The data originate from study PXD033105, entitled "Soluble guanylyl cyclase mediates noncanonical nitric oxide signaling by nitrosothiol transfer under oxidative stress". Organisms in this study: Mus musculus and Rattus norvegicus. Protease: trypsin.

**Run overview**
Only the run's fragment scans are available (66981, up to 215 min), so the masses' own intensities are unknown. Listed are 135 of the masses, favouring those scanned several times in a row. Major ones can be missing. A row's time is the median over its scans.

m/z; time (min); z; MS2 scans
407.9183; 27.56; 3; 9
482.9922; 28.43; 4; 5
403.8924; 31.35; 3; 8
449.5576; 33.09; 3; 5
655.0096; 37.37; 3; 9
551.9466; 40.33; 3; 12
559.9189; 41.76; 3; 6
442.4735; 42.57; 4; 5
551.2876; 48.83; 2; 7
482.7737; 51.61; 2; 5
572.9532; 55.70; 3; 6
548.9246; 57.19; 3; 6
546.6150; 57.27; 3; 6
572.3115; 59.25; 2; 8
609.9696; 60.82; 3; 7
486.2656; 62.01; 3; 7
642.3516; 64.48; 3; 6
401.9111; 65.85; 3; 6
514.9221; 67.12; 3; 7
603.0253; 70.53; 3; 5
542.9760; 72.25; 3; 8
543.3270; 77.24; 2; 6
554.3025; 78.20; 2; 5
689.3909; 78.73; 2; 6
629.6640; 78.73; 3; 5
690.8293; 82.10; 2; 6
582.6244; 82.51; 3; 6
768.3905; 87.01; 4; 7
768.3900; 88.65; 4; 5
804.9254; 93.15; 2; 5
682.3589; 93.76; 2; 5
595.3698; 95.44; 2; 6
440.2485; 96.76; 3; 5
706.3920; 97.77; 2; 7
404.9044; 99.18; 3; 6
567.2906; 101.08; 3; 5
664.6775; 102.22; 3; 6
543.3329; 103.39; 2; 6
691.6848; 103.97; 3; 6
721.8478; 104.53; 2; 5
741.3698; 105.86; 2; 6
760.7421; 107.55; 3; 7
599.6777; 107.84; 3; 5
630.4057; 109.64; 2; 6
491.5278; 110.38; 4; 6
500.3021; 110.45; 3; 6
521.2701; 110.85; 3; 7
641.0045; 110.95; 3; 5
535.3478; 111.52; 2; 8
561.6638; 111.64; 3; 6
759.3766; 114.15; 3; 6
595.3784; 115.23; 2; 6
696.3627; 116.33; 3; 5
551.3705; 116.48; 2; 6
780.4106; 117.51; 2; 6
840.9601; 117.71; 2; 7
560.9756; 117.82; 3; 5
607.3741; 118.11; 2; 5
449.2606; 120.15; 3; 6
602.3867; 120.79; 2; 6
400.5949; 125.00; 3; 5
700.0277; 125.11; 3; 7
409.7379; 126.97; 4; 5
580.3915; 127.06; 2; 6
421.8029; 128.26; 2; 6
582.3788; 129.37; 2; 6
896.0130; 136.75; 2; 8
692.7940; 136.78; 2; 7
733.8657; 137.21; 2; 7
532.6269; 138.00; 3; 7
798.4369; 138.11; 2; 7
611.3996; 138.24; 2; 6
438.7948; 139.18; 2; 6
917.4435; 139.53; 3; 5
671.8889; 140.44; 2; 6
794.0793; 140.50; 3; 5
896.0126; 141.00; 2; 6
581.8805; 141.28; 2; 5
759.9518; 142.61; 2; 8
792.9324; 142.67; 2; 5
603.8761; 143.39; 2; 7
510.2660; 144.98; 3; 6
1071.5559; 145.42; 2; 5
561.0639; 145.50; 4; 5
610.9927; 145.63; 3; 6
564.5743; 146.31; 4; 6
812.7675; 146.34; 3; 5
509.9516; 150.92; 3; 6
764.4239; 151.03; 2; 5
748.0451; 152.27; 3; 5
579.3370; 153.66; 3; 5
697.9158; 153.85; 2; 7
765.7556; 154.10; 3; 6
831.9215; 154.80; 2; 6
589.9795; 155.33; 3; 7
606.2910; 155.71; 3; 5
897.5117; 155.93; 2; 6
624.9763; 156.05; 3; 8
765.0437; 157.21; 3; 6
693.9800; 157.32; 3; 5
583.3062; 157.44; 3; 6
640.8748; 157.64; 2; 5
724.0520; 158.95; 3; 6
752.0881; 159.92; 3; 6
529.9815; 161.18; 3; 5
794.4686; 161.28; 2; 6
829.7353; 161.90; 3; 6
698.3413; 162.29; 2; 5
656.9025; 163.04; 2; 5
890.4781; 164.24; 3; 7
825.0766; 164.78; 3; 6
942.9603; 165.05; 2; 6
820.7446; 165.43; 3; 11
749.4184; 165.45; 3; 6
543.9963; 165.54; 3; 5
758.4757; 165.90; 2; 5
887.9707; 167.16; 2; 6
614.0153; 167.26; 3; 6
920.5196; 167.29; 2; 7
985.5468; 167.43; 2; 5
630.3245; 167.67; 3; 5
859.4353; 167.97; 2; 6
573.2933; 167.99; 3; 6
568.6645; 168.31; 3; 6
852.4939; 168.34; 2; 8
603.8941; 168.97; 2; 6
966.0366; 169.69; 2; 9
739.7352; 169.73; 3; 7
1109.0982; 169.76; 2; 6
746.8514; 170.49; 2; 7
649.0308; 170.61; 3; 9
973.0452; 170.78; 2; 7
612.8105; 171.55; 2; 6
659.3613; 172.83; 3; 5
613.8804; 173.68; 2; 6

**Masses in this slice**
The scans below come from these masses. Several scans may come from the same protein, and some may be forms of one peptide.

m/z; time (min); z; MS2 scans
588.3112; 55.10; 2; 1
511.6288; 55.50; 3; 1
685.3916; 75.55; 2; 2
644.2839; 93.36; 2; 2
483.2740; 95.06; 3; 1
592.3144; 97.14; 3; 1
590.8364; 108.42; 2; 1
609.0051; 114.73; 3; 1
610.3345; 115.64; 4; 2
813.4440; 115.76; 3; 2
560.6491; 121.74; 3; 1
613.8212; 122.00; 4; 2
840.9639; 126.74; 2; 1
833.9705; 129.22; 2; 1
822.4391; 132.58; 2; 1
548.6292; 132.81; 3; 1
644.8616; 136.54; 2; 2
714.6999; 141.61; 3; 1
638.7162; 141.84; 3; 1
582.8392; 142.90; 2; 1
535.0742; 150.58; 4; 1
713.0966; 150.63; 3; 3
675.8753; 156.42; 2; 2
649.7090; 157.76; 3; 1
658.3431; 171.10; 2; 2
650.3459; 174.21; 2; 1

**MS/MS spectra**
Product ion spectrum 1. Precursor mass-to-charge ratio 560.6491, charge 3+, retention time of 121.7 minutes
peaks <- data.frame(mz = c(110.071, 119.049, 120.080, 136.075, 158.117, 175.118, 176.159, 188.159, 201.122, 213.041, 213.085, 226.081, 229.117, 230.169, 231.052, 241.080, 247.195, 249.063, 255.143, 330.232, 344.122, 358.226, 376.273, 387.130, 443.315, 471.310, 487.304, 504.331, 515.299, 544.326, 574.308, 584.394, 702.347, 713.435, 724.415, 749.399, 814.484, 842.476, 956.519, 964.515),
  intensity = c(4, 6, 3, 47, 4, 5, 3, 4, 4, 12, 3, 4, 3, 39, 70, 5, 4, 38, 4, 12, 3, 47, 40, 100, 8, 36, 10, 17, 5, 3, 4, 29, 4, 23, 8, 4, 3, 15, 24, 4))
Peptide candidates:
- [TMT6plex]-QILEENYGQK[TMT6plex] 99%
Explained peaks:
mz,ion
136.075,immonium Y
230.169,cleaved tag
330.232,a1
358.226,b1
376.273,y1
443.315,a2
471.310,b2
487.304,y2-NH3
504.331,y2
544.326,y3-NH3
584.394,b3
713.435,b4
724.415,y4
814.484,a5
842.476,b5
956.519,b6

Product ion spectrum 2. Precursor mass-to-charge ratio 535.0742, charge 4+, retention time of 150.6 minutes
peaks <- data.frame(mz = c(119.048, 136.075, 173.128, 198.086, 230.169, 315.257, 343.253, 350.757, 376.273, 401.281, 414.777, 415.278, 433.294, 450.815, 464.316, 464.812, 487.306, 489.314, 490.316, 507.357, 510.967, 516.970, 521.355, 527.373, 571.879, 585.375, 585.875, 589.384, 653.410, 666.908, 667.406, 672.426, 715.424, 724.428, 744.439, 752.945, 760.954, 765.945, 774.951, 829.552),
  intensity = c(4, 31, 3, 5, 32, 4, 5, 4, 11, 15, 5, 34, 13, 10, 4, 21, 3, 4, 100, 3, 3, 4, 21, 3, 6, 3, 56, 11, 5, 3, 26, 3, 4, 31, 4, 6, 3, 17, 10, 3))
Peptide candidates:
- [TMT6plex]-IK[TMT6plex]EVLEYNTVGGK[TMT6plex] 99%
Explained peaks:
mz,ion
136.075,immonium Y
230.169,cleaved tag
315.257,a1
343.253,b1
350.757,b2²⁺
376.273,y1
415.278,b3²⁺
433.294,y2
464.812,b4²⁺
487.306,int(K[TMT6plex]E)
490.316,y3
521.355,b5²⁺
585.875,b6²⁺
589.384,y4
667.406,b7²⁺
672.426,y5-H2O
715.424,b8-H2O²⁺
724.428,b8²⁺
765.945,b9-H2O²⁺
774.951,b9²⁺
829.552,b3

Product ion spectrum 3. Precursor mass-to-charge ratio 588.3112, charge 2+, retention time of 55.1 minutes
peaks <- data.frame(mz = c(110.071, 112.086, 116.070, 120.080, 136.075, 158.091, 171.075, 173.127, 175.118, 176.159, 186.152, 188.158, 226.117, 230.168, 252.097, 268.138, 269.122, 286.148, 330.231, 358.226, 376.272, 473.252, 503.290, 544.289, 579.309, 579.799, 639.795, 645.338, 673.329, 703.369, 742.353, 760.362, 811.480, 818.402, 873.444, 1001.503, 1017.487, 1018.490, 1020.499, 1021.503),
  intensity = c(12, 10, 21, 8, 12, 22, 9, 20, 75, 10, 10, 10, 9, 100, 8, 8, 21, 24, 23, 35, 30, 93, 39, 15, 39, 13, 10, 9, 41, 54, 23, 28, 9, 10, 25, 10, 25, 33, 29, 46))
Peptide candidates:
- [TMT6plex]-QDAESLQR 99%
Explained peaks:
mz,ion
112.086,immonium R-NH3
158.091,y1-NH3
175.118,y1
230.168,cleaved tag
286.148,y2-NH3
330.231,a1
358.226,b1
473.252,b2
503.290,y4
544.289,b3
579.309,precursor-H2O²⁺
579.799,precursor-NH3²⁺
645.338,a4
673.329,b4
703.369,y6
742.353,b5-H2O
760.362,b5
818.402,y7
873.444,b6
1001.503,b7

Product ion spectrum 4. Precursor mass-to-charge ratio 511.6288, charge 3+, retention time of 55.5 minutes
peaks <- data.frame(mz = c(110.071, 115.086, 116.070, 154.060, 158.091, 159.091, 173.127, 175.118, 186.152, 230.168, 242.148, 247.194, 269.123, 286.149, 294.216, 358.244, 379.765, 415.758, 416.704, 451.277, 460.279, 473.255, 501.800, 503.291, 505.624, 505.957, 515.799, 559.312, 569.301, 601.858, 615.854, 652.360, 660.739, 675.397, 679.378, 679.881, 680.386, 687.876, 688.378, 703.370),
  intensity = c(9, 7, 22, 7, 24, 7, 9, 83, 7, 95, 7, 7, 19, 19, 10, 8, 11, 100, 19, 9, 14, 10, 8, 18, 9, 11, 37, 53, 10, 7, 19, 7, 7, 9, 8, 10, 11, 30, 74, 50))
Relative to scan 3, this peptide measures about 357.26 Da heavier. Shared peaks include that scan's y1, y4 and y6.
Peptide candidates:
- [TMT6plex]-K[TMT6plex]QDAESLQR 99%
Explained peaks:
mz,ion
158.091,y1-NH3
175.118,y1
230.168,cleaved tag
242.148,int(LQ)
286.149,y2-NH3
294.216,b1²⁺
358.244,b2²⁺
415.758,b3²⁺
451.277,b4²⁺
503.291,y4
505.624,precursor-H2O³⁺
505.957,precursor-NH3³⁺
515.799,b5²⁺
559.312,b6²⁺
615.854,b7²⁺
679.881,b8²⁺
680.386,b8²⁺ isotope
703.370,y6

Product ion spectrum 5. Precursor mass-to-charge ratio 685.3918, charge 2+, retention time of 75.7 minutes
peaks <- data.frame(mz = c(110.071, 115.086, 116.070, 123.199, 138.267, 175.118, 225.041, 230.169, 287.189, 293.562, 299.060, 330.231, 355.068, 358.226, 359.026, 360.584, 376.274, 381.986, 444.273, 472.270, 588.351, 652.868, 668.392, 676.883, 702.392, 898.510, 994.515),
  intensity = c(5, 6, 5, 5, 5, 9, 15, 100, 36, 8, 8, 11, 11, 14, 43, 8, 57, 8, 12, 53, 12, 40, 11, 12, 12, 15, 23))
Peptide candidates:
- [TMT6plex]-GANPVNPDK[TMT6plex] 99%
Explained peaks:
mz,ion
230.169,cleaved tag
287.189,b1
330.231,a2
358.226,b2
376.274,y1
444.273,a3
472.270,b3
588.351,y3
668.392,b5
676.883,precursor-NH3²⁺
702.392,y4
898.510,y6
994.515,b8

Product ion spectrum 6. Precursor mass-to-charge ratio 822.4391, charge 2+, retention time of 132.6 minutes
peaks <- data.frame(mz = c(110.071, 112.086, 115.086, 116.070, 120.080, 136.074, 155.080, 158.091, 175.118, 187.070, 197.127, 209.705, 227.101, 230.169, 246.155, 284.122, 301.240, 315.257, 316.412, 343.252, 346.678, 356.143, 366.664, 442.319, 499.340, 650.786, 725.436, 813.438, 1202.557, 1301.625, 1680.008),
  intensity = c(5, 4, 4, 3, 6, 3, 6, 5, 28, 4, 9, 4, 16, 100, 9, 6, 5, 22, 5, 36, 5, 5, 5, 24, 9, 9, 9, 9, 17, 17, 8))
Peptide candidates:
- [TMT6plex]-LVGPEEALSSGEAR 90%
Explained peaks:
mz,ion
112.086,immonium R-NH3
155.080,int(GP)
158.091,y1-NH3
175.118,y1
187.070,int(GE)
227.101,int(PE)
230.169,cleaved tag
246.155,y2
284.122,int(GPE)
315.257,a1
343.252,b1
356.143,int(PEE)
442.319,b2
499.340,b3
725.436,b5
813.438,precursor-H2O²⁺
1202.557,y12
1301.625,y13

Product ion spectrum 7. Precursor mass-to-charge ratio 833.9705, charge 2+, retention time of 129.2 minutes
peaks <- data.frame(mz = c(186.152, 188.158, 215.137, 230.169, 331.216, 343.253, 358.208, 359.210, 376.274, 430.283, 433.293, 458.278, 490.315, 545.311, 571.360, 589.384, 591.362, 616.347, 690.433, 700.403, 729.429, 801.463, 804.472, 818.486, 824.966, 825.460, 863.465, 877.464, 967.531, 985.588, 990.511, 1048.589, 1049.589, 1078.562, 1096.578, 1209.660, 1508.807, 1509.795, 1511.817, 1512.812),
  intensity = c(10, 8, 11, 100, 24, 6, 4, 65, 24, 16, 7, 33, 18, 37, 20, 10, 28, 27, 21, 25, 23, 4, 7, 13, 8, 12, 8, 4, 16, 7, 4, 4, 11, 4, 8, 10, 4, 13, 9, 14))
Relative to scan 2, the neutral mass is about 470.34 Da lighter. Recurring here: that scan's y1, y2, y3 and y4. Shifted by that mass: that scan's b3 to 359.210 (b1 here).
Peptide candidates:
- [TMT6plex]-EVLEYNTVGGK[TMT6plex] 99%
Explained peaks:
mz,ion
230.169,cleaved tag
331.216,a1
359.210,b1
376.274,y1
430.283,a2
433.293,y2
458.278,b2
490.315,y3
571.360,b3
589.384,y4
690.433,y5
700.403,b4
804.472,y6
824.966,precursor-H2O²⁺
825.460,precursor-NH3²⁺
863.465,b5
967.531,y7
1078.562,b7
1096.578,y8
1209.660,y9

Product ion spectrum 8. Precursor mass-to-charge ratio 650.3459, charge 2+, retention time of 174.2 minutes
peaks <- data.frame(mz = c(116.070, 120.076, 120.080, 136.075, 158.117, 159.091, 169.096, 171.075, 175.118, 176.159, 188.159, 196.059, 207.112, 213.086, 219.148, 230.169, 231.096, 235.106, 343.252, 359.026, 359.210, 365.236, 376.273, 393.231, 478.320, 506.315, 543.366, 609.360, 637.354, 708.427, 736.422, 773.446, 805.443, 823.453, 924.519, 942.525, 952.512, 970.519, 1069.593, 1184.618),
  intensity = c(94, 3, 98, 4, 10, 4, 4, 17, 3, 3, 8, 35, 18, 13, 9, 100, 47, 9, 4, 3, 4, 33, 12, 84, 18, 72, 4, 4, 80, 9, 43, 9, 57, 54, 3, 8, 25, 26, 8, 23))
Peptide candidates:
- [TMT6plex]-YIMVSFVDP 99%
Explained peaks:
mz,ion
116.070,y1
120.080,immonium F
136.075,immonium Y
207.112,int(SF-CO)
213.086,y2-H2O
230.169,cleaved tag
231.096,y2
235.106,int(SF)
365.236,a1
393.231,b1
478.320,a2
506.315,b2
609.360,a3
637.354,b3
708.427,a4
736.422,b4
805.443,b5-H2O
823.453,b5
942.525,a6
952.512,b6-H2O
970.519,b6
1069.593,b7
1184.618,b8

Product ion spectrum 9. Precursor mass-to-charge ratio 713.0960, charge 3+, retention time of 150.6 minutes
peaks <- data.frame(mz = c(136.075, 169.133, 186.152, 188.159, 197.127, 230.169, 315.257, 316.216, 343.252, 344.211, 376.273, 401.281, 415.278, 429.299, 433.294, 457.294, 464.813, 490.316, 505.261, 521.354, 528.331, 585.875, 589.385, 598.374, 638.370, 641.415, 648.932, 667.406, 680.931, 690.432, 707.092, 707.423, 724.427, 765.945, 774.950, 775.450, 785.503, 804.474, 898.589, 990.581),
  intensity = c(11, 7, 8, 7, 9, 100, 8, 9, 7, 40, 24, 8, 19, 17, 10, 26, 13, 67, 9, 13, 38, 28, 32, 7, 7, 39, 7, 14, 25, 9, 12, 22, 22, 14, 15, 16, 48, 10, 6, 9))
Same neutral mass as scan 2, at another charge and at about the same time. Shared peaks include scan 2's b6²⁺, b7²⁺, b8²⁺, b9²⁺, y1, y2, y3 and y4.
Peptide candidates:
- [TMT6plex]-IK[TMT6plex]EVLEYNTVGGK[TMT6plex] 99%
Explained peaks:
mz,ion
136.075,immonium Y
230.169,cleaved tag
315.257,a1
343.252,b1
376.273,y1
415.278,b3²⁺
433.294,y2
464.813,b4²⁺
490.316,y3
505.261,int(VLEY)
521.354,b5²⁺
585.875,b6²⁺
589.385,y4
667.406,b7²⁺
690.432,y5
707.092,precursor-H2O³⁺
707.423,precursor-NH3³⁺
724.427,b8²⁺
765.945,b9-H2O²⁺
774.950,b9²⁺
775.450,b9²⁺ isotope
804.474,y6

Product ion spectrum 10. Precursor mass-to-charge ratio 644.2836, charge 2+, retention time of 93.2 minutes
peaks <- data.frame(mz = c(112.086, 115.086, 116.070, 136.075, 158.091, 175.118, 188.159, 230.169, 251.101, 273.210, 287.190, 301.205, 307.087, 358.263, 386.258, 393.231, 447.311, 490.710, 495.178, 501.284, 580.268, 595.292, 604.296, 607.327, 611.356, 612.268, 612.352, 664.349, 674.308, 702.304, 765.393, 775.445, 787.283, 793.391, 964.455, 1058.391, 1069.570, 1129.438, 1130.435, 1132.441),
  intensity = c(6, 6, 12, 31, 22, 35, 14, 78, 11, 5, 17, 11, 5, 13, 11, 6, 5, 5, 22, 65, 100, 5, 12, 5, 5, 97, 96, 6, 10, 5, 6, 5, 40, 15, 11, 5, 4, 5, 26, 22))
Peptide candidates:
- [TMT6plex]-GVDYEGGGC[Methylthio]R 99%
Explained peaks:
mz,ion
112.086,immonium R-NH3
136.075,immonium Y
158.091,y1-NH3
175.118,y1
230.169,cleaved tag
287.190,b1
307.087,y2-NH3
358.263,a2
386.258,b2
495.178,y5
501.284,b3
664.349,b4
765.393,a5
787.283,y7
793.391,b5
964.455,b8

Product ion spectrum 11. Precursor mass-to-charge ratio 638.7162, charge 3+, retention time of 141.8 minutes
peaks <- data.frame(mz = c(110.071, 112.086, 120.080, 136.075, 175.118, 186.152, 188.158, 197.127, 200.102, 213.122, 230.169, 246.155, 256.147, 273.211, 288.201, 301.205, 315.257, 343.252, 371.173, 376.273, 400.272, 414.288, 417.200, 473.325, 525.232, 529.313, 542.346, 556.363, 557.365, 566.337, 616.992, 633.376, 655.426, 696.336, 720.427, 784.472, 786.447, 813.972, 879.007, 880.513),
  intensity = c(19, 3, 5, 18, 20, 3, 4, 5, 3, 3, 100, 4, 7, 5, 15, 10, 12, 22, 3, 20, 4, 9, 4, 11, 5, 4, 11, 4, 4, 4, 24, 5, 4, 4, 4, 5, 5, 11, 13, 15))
Peptide candidates:
- [TMT6plex]-LAQLELENK[TMT6plex]ELR 99%
Explained peaks:
mz,ion
112.086,immonium R-NH3
175.118,y1
230.169,cleaved tag
288.201,y2
315.257,a1
343.252,b1
414.288,b2
542.346,b3
655.426,b4
784.472,b5
786.447,y11²⁺
813.972,b10²⁺

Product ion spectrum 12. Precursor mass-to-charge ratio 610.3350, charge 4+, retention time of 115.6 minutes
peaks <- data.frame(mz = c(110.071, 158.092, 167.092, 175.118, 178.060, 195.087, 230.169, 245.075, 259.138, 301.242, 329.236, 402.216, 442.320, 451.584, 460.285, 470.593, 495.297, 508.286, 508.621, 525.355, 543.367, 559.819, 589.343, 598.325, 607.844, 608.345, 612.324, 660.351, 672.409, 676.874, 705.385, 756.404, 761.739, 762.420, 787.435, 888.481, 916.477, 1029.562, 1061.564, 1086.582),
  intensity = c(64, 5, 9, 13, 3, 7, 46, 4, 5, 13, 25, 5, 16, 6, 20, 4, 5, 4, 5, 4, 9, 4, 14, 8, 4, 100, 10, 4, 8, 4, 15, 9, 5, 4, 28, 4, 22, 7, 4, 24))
Peptide candidates:
- [TMT6plex]-VLTEDELGHPEK[TMT6plex]GDAITR 99%
Explained peaks:
mz,ion
110.071,immonium H
158.092,y1-NH3
167.092,int(GH-CO)
175.118,y1
195.087,int(GH)
230.169,cleaved tag
245.075,int(ED)
259.138,y2-NH3
301.242,a1
329.236,b1
442.320,b2
451.584,y10³⁺
460.285,y4
470.593,y11³⁺
495.297,y7²⁺
508.286,y12³⁺
508.621,y12³⁺ isotope
525.355,b3-H2O
543.367,b3
559.819,y8²⁺
608.345,y9²⁺
612.324,b9²⁺
660.351,b14³⁺
672.409,b4
676.874,y10²⁺
705.385,y11²⁺
756.404,int(PEK[TMT6plex]GD)
787.435,b5
888.481,a6
916.477,b6
1029.562,b7
1086.582,b8

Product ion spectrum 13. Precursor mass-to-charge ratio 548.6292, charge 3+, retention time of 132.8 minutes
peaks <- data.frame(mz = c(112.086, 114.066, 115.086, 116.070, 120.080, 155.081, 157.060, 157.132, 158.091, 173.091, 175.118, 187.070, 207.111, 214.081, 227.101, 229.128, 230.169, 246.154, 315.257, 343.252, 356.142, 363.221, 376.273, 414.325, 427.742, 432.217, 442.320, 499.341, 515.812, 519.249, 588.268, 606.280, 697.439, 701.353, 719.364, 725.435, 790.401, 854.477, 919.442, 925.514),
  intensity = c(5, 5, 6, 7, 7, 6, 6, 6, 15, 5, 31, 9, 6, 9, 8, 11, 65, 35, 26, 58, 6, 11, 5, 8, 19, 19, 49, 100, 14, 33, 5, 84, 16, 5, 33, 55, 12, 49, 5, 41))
Same neutral mass as scan 6, in a different charge state and at about the same time. Shared peaks include scan 6's b1, b2, b3, b5, y1 and y2.
Peptide candidates:
- [TMT6plex]-LVGPEEALSSGEAR 99%
Explained peaks:
mz,ion
112.086,immonium R-NH3
155.081,int(GP)
158.091,y1-NH3
175.118,y1
187.070,int(GE)
227.101,int(PE)
229.128,y2-NH3
230.169,cleaved tag
246.154,y2
315.257,a1
343.252,b1
356.142,int(PEE)
414.325,a2
432.217,y4
442.320,b2
499.341,b3
519.249,y5
588.268,y6-H2O
606.280,y6
697.439,a5
701.353,y7-H2O
719.364,y7
725.435,b5
790.401,y8
854.477,b6
919.442,y9
925.514,b7

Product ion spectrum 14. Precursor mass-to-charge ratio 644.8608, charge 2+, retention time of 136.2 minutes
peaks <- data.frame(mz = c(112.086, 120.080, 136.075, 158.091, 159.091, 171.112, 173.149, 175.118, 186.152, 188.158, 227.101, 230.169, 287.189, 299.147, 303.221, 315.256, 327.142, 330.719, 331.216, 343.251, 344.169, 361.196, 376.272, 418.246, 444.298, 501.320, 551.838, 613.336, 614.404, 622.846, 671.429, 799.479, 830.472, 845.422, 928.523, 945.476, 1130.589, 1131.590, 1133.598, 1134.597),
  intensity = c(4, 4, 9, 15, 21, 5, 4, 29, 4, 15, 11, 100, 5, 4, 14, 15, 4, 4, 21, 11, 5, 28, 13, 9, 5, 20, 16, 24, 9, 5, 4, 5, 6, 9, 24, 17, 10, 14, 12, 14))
Peptide candidates:
- [TMT6plex]-TLGLGQEWR 99%
Explained peaks:
mz,ion
112.086,immonium R-NH3
158.091,y1-NH3
159.091,immonium W
175.118,y1
230.169,cleaved tag
303.221,a1
331.216,b1
344.169,y2-NH3
361.196,y2
444.298,b2
501.320,b3
614.404,b4
671.429,b5
799.479,b6
845.422,y7
928.523,b7

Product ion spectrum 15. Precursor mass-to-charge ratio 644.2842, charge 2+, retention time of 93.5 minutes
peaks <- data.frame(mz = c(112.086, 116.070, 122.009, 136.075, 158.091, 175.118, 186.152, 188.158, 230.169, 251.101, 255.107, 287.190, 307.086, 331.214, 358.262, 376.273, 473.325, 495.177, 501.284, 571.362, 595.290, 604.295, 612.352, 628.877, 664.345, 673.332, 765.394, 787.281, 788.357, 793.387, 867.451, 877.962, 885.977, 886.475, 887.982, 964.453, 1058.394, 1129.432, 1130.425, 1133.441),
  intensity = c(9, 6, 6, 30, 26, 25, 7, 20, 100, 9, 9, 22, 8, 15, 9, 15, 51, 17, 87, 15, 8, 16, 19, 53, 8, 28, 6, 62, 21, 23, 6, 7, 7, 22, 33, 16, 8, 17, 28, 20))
Same precursor as scan 10 and at about the same time. Shared peaks include scan 10's b1, b3, b4, b5, b8, y1, y5 and y7.
Peptide candidates:
- [TMT6plex]-GVDYEGGGC[Methylthio]R 99%
Explained peaks:
mz,ion
112.086,immonium R-NH3
136.075,immonium Y
158.091,y1-NH3
175.118,y1
230.169,cleaved tag
287.190,b1
307.086,y2-NH3
358.262,a2
495.177,y5
501.284,b3
664.345,b4
765.394,a5
787.281,y7
793.387,b5
964.453,b8

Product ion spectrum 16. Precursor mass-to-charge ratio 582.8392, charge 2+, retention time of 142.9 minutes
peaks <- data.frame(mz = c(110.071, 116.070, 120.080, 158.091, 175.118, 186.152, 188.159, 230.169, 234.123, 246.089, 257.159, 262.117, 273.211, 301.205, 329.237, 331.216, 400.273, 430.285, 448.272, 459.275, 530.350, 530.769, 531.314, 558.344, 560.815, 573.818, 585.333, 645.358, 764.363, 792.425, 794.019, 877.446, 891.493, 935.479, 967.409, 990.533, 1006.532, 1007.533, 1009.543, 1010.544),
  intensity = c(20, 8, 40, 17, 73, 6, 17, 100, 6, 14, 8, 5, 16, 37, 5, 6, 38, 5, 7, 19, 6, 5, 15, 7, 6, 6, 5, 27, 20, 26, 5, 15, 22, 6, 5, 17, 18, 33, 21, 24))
Peptide candidates:
- [TMT6plex]-AVMNFVVR 99%
Explained peaks:
mz,ion
120.080,immonium F
158.091,y1-NH3
175.118,y1
230.169,cleaved tag
234.123,int(NF-CO)
246.089,int(MN)
257.159,y2-NH3
262.117,int(NF)
273.211,a1
301.205,b1
400.273,b2
531.314,b3
645.358,b4
792.425,b5
891.493,b6

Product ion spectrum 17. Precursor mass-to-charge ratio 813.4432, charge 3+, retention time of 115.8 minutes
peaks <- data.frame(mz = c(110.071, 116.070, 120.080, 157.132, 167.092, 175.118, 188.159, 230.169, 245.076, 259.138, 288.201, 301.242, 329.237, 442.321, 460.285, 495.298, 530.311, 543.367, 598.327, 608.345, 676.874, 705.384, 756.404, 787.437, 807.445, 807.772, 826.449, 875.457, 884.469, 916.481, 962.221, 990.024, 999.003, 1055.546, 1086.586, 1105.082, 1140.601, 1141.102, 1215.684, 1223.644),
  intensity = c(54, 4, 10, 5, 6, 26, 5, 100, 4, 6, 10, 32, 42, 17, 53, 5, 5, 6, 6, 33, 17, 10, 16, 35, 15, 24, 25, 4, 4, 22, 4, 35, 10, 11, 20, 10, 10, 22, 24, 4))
Same neutral mass as scan 12, in a different charge state and at about the same time. The peaks in common include scan 12's b6, b8, y1, y4, y7²⁺, y9²⁺, y10²⁺ and y11²⁺.
Peptide candidates:
- [TMT6plex]-VLTEDELGHPEK[TMT6plex]GDAITR 99%
Explained peaks:
mz,ion
110.071,immonium H
175.118,y1
230.169,cleaved tag
245.076,int(ED)
259.138,y2-NH3
301.242,a1
329.237,b1
442.321,b2
460.285,y4
495.298,y7²⁺
530.311,int(K[TMT6plex]GD)
543.367,b3
608.345,y9²⁺
676.874,y10²⁺
705.384,y11²⁺
756.404,int(PEK[TMT6plex]GD)
787.437,b5
807.445,precursor-H2O³⁺
807.772,precursor-NH3³⁺
826.449,y13²⁺
916.481,b6
990.024,b14²⁺
999.003,y16²⁺
1055.546,y17²⁺
1086.586,b8
1215.684,y9
1223.644,b9

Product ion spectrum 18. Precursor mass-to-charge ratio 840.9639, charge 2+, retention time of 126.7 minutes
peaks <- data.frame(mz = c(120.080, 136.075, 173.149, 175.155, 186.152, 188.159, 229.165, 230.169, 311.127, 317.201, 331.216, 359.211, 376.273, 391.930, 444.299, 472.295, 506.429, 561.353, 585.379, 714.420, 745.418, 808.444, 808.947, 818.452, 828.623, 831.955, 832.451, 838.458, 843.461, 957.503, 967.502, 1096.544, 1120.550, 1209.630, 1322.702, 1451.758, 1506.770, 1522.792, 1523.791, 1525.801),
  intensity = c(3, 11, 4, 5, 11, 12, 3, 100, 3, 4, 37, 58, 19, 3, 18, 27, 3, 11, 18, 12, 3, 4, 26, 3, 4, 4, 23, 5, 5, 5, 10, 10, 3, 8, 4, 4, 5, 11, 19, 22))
Against scan 1, the neutral mass is about 0.99 Da heavier. Recurring here: scan 1's y1. Shifted by that mass: that scan's b1 to 359.211, b2 to 472.295, b3 to 585.379, b4 to 714.420, b5 to 843.461.
Peptide candidates:
- [TMT6plex]-Q[Deamidated]ILEENYGQK[TMT6plex] 99%
Explained peaks:
mz,ion
136.075,immonium Y
230.169,cleaved tag
331.216,a1
359.211,b1
376.273,y1
444.299,a2
472.295,b2
561.353,y3
585.379,b3
714.420,b4
831.955,precursor-H2O²⁺
832.451,precursor-NH3²⁺
838.458,y5
843.461,b5
957.503,b6
967.502,y6
1096.544,y7
1209.630,y8
1322.702,y9

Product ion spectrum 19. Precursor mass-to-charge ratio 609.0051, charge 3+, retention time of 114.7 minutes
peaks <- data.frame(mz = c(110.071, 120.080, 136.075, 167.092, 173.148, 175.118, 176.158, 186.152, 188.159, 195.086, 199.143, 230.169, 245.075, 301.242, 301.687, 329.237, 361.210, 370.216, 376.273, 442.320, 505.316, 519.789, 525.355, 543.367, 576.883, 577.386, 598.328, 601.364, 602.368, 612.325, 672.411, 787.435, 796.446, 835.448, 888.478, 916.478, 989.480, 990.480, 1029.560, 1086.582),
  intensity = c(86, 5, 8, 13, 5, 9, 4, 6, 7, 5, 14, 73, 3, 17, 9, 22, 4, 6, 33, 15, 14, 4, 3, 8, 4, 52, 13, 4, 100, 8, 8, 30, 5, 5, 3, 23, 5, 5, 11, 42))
Compared with scan 17, this peptide measures about 613.31 Da lighter. Recurring here: that scan's b1, b2, b3, b5, b6 and b8. Moved by the same mass, divided by the ion's charge: scan 17's y9 to 602.368 (y3 here), y9²⁺ to 301.687 (y3²⁺ here), y10²⁺ to 370.216 (y4²⁺ here), y13²⁺ to 519.789 (y7²⁺ here).
Peptide candidates:
- [TMT6plex]-VLTEDELGHPEK[TMT6plex] 99%
Explained peaks:
mz,ion
110.071,immonium H
167.092,int(GH-CO)
195.086,int(GH)
230.169,cleaved tag
245.075,int(ED)
301.242,a1
301.687,y3²⁺
329.237,b1
361.210,y4-H2O²⁺
370.216,y4²⁺
376.273,y1
442.320,b2
505.316,y2
519.789,y7²⁺
525.355,b3-H2O
543.367,b3
602.368,y3
612.325,b9²⁺
672.411,b4
787.435,b5
796.446,y5
888.478,a6
916.478,b6
1029.560,b7
1086.582,b8

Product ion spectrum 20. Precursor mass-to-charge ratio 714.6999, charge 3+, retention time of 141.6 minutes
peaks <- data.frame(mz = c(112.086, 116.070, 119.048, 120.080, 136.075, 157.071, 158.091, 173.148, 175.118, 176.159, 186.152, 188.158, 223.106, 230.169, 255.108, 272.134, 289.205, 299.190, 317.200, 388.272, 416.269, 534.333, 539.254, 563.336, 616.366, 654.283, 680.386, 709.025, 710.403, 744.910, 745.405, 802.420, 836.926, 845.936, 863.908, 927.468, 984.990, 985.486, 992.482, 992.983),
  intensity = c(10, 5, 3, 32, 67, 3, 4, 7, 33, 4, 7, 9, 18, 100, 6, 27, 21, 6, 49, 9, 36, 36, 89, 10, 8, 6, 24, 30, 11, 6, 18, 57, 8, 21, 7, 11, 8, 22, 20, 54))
Peptide candidates:
- [TMT6plex]-SVFFK[TMT6plex]YEEDSYNR 99%
Explained peaks:
mz,ion
112.086,immonium R-NH3
120.080,immonium F
136.075,immonium Y
158.091,y1-NH3
175.118,y1
230.169,cleaved tag
272.134,y2-NH3
289.205,a1
317.200,b1
388.272,a2
416.269,b2
534.333,b5²⁺
539.254,y4
563.336,b3
654.283,y5
680.386,b7²⁺
709.025,precursor-NH3³⁺
710.403,b4
744.910,b8²⁺
802.420,b9²⁺
836.926,b10-H2O²⁺
845.936,b10²⁺
863.908,y11²⁺
927.468,b11²⁺

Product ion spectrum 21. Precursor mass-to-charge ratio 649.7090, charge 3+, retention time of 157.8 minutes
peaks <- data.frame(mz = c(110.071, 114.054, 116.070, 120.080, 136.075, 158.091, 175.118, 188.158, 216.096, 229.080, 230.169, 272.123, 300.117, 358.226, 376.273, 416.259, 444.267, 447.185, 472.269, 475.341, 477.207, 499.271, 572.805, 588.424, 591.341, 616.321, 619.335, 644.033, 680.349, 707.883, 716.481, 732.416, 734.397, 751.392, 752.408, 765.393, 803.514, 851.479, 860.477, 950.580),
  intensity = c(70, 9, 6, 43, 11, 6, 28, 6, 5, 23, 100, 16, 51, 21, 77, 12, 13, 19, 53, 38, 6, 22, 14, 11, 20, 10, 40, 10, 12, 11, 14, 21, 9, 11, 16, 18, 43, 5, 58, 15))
Peptide candidates:
- [TMT6plex]-QNFIQHFSQIVK[TMT6plex] 99%
Explained peaks:
mz,ion
110.071,immonium H
120.080,immonium F
216.096,int(SQ)
230.169,cleaved tag
358.226,b1
376.273,y1
472.269,b2
475.341,y2
499.271,b6²⁺
572.805,b7²⁺
588.424,y3
591.341,a3
616.321,b8²⁺
619.335,b3
644.033,precursor-NH3³⁺
680.349,b9²⁺
716.481,y4
732.416,b4
803.514,y5
860.477,b5
950.580,y6

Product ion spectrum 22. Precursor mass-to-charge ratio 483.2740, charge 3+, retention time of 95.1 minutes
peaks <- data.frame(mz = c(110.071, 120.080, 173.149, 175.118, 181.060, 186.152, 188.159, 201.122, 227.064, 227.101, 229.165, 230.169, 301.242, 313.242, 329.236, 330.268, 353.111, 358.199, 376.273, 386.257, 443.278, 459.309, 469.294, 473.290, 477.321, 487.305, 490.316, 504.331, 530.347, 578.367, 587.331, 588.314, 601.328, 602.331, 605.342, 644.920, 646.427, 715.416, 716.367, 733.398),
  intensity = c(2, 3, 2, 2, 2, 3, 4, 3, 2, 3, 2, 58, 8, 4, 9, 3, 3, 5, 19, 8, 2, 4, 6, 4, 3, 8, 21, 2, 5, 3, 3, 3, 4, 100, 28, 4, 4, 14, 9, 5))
Peptide candidates:
- [TMT6plex]-VGTDIQDNK[TMT6plex] 99%
Explained peaks:
mz,ion
230.169,cleaved tag
301.242,a1
329.236,b1
358.199,y4-H2O²⁺
376.273,y1
386.257,b2
459.309,a3
469.294,b3-H2O
473.290,y2-NH3
487.305,b3
490.316,y2
587.331,y3-H2O
588.314,y3-NH3
602.331,b4
605.342,y3
715.416,b5
716.367,y4-NH3
733.398,y4

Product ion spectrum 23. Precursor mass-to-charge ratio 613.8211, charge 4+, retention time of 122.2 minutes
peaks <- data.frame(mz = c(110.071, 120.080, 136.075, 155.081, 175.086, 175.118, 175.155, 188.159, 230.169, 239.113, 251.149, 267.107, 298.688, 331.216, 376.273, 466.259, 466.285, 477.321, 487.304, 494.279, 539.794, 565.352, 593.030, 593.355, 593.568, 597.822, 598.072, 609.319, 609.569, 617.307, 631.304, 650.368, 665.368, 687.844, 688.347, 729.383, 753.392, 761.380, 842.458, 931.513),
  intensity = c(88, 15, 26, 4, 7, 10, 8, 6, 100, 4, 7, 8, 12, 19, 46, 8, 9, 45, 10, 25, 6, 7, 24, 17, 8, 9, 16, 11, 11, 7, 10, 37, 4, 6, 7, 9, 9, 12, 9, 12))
Peptide candidates:
- [TMT6plex]-TYVGPM[Oxidation]TEHLFPGYHTK[TMT6plex] 99%
Explained peaks:
mz,ion
110.071,immonium H
120.080,immonium F
136.075,immonium Y
155.081,int(GP)
230.169,cleaved tag
239.113,int(HT)
251.149,int(HL)
267.107,int(EH)
298.688,y3-H2O²⁺
331.216,b1
376.273,y1
466.259,y6²⁺
466.285,a2
477.321,y2
494.279,b2
539.794,y7²⁺
565.352,a3
597.822,precursor-CH4SO⁴⁺
598.072,precursor-CH4SO⁴⁺ isotope
609.319,precursor-H2O⁴⁺
609.569,precursor-NH3⁴⁺
631.304,b9²⁺
650.368,b4
687.844,b10²⁺
688.347,b10²⁺ isotope
729.383,y10²⁺
761.380,b11²⁺
931.513,y6

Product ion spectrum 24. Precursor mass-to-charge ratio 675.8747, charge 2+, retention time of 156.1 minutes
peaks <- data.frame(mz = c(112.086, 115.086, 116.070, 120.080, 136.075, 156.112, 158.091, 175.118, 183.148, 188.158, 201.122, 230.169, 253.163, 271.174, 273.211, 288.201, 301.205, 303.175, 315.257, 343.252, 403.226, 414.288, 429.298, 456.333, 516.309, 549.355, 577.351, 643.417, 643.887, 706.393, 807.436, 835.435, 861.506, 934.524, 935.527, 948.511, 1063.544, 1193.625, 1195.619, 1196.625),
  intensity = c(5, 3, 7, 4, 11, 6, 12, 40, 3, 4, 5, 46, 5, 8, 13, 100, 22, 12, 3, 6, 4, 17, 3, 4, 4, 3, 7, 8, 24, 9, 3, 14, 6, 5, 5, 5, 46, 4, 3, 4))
Peptide candidates:
- [TMT6plex]-ALYEELDLR 99%
Explained peaks:
mz,ion
112.086,immonium R-NH3
136.075,immonium Y
158.091,y1-NH3
175.118,y1
230.169,cleaved tag
271.174,y2-NH3
273.211,a1
288.201,y2
301.205,b1
403.226,y3
414.288,b2
516.309,y4
549.355,a3
577.351,b3
706.393,b4
807.436,a5
835.435,b5
948.511,b6
1063.544,b7

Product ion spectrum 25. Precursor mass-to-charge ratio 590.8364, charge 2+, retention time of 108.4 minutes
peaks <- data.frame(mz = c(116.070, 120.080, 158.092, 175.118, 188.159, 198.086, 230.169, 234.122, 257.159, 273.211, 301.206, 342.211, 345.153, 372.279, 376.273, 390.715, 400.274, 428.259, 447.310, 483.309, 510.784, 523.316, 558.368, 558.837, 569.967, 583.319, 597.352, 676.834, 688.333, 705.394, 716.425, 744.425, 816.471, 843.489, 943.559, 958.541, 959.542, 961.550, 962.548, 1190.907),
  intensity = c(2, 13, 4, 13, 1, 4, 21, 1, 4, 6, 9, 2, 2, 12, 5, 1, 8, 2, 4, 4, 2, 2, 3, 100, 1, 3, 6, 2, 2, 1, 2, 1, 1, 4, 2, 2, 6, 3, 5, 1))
Against scan 16, this peptide measures about 15.99 Da heavier. Shared peaks include that scan's b1, b2 and y1.
Peptide candidates:
- [TMT6plex]-AVM[Oxidation]NFVVR 90%
Explained peaks:
mz,ion
120.080,immonium F
158.092,y1-NH3
175.118,y1
230.169,cleaved tag
257.159,y2-NH3
273.211,a1
301.206,b1
372.279,a2
400.274,b2
483.309,b3-CH4SO
558.837,precursor-CH4SO²⁺
597.352,b4-CH4SO
744.425,b5-CH4SO
816.471,y7-CH4SO
843.489,b6-CH4SO

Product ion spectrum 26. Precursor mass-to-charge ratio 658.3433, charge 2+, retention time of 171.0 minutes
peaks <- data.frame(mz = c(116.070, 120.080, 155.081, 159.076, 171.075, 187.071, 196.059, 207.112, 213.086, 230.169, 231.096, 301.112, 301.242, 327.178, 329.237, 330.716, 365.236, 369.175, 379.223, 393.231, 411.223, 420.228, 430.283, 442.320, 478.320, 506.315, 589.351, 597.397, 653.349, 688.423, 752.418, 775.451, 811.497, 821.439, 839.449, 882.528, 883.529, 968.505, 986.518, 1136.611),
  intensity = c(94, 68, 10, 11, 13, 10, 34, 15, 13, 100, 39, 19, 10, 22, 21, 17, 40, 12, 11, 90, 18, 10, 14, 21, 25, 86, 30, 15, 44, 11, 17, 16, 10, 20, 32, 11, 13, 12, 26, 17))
Relative to scan 8, this peptide measures about 15.99 Da heavier. Recurring here: that scan's b1, b2, y1 and y2. Moved by the same mass: that scan's b3 to 653.349, b4 to 752.418, b5 to 839.449, b6 to 986.518.
Peptide candidates:
- [TMT6plex]-YIM[Oxidation]VSFVDP 99%
Explained peaks:
mz,ion
116.070,y1
120.080,immonium F
213.086,y2-H2O
230.169,cleaved tag
231.096,y2
365.236,a1
393.231,b1
478.320,a2
506.315,b2
589.351,b3-CH4SO
653.349,b3
688.423,b4-CH4SO
752.418,b4
775.451,b5-CH4SO
821.439,b5-H2O
839.449,b5
968.505,b6-H2O
986.518,b6
1136.611,b8-CH4SO

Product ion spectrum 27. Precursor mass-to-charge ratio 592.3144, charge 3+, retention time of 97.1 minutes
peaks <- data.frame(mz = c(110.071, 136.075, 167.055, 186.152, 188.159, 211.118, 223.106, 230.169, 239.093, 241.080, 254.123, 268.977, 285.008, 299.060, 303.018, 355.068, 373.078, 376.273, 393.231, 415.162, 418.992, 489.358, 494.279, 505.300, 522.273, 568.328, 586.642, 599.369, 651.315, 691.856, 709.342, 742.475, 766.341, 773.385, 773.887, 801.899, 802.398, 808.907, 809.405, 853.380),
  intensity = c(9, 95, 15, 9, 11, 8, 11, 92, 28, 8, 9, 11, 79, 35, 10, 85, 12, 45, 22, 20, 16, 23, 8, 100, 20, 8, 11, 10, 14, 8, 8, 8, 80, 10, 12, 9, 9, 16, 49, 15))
Peptide candidates:
- [TMT6plex]-YEEDSYNRLK[TMT6plex] 99%
Explained peaks:
mz,ion
136.075,immonium Y
230.169,cleaved tag
376.273,y1
393.231,b1
489.358,y2
494.279,a2
505.300,y6²⁺
522.273,b2
586.642,precursor-NH3³⁺
651.315,b3
691.856,y9²⁺
742.475,y4-NH3
766.341,b4
853.380,b5

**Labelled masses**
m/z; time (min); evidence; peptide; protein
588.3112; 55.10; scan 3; [TMT6plex]-QDAESLQR; Fdps
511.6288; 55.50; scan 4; [TMT6plex]-K[TMT6plex]QDAESLQR; Fdps
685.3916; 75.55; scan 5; [TMT6plex]-GANPVNPDK[TMT6plex]; Plod3
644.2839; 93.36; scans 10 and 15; [TMT6plex]-GVDYEGGGC[Methylthio]R; Plod3
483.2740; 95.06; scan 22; [TMT6plex]-VGTDIQDNK[TMT6plex]; Fdps
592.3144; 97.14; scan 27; [TMT6plex]-YEEDSYNRLK[TMT6plex]; Fdps
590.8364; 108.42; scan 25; [TMT6plex]-AVM[Oxidation]NFVVR; Plod3
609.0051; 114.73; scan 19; [TMT6plex]-VLTEDELGHPEK[TMT6plex]; Fdps
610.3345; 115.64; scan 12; [TMT6plex]-VLTEDELGHPEK[TMT6plex]GDAITR; Fdps
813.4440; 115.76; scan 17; [TMT6plex]-VLTEDELGHPEK[TMT6plex]GDAITR; Fdps
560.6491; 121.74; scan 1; [TMT6plex]-QILEENYGQK[TMT6plex]; Fdps
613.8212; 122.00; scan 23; [TMT6plex]-TYVGPM[Oxidation]TEHLFPGYHTK[TMT6plex]; Plod3
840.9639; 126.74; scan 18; [TMT6plex]-Q[Deamidated]ILEENYGQK[TMT6plex]; Fdps
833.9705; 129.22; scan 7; [TMT6plex]-EVLEYNTVGGK[TMT6plex]; Fdps
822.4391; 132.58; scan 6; [TMT6plex]-LVGPEEALSSGEAR; Plod3
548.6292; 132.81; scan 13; [TMT6plex]-LVGPEEALSSGEAR; Plod3
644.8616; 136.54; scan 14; [TMT6plex]-TLGLGQEWR; Plod3
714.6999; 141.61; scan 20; [TMT6plex]-SVFFK[TMT6plex]YEEDSYNR; Fdps
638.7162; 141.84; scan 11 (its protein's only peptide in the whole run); [TMT6plex]-LAQLELENK[TMT6plex]ELR; Sike1 (rests on one peptide)
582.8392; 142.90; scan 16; [TMT6plex]-AVMNFVVR; Plod3
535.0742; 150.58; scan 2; [TMT6plex]-IK[TMT6plex]EVLEYNTVGGK[TMT6plex]; Fdps
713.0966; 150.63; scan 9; [TMT6plex]-IK[TMT6plex]EVLEYNTVGGK[TMT6plex]; Fdps
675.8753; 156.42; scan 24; [TMT6plex]-ALYEELDLR; Fdps
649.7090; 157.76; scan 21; [TMT6plex]-QNFIQHFSQIVK[TMT6plex]; Fdps
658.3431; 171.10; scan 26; [TMT6plex]-YIM[Oxidation]VSFVDP; Plod3
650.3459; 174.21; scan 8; [TMT6plex]-YIMVSFVDP; Plod3

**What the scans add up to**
- Scans 1, 2, 3, 4, 7, 9, 12, 17, 18, 19, 20, 21, 22, 24 and 27: 12 peptides of Farnesyl pyrophosphate synthase (Fdps, P05369, Rattus norvegicus). These scans cover residues 15-57, 76-84, 258-266, 284-293 and 303-326 of its 353 residues.
- Scans 5, 6, 8, 10, 13, 14, 15, 16, 23, 25 and 26: 7 peptides of Multifunctional procollagen lysine hydroxylase and glycosyltransferase LH3 (Plod3, Q5U367, Rattus norvegicus). These scans cover residues 33-41, 71-79, 362-375, 632-648, 651-658, 686-695 and 733-741 of its 741 residues.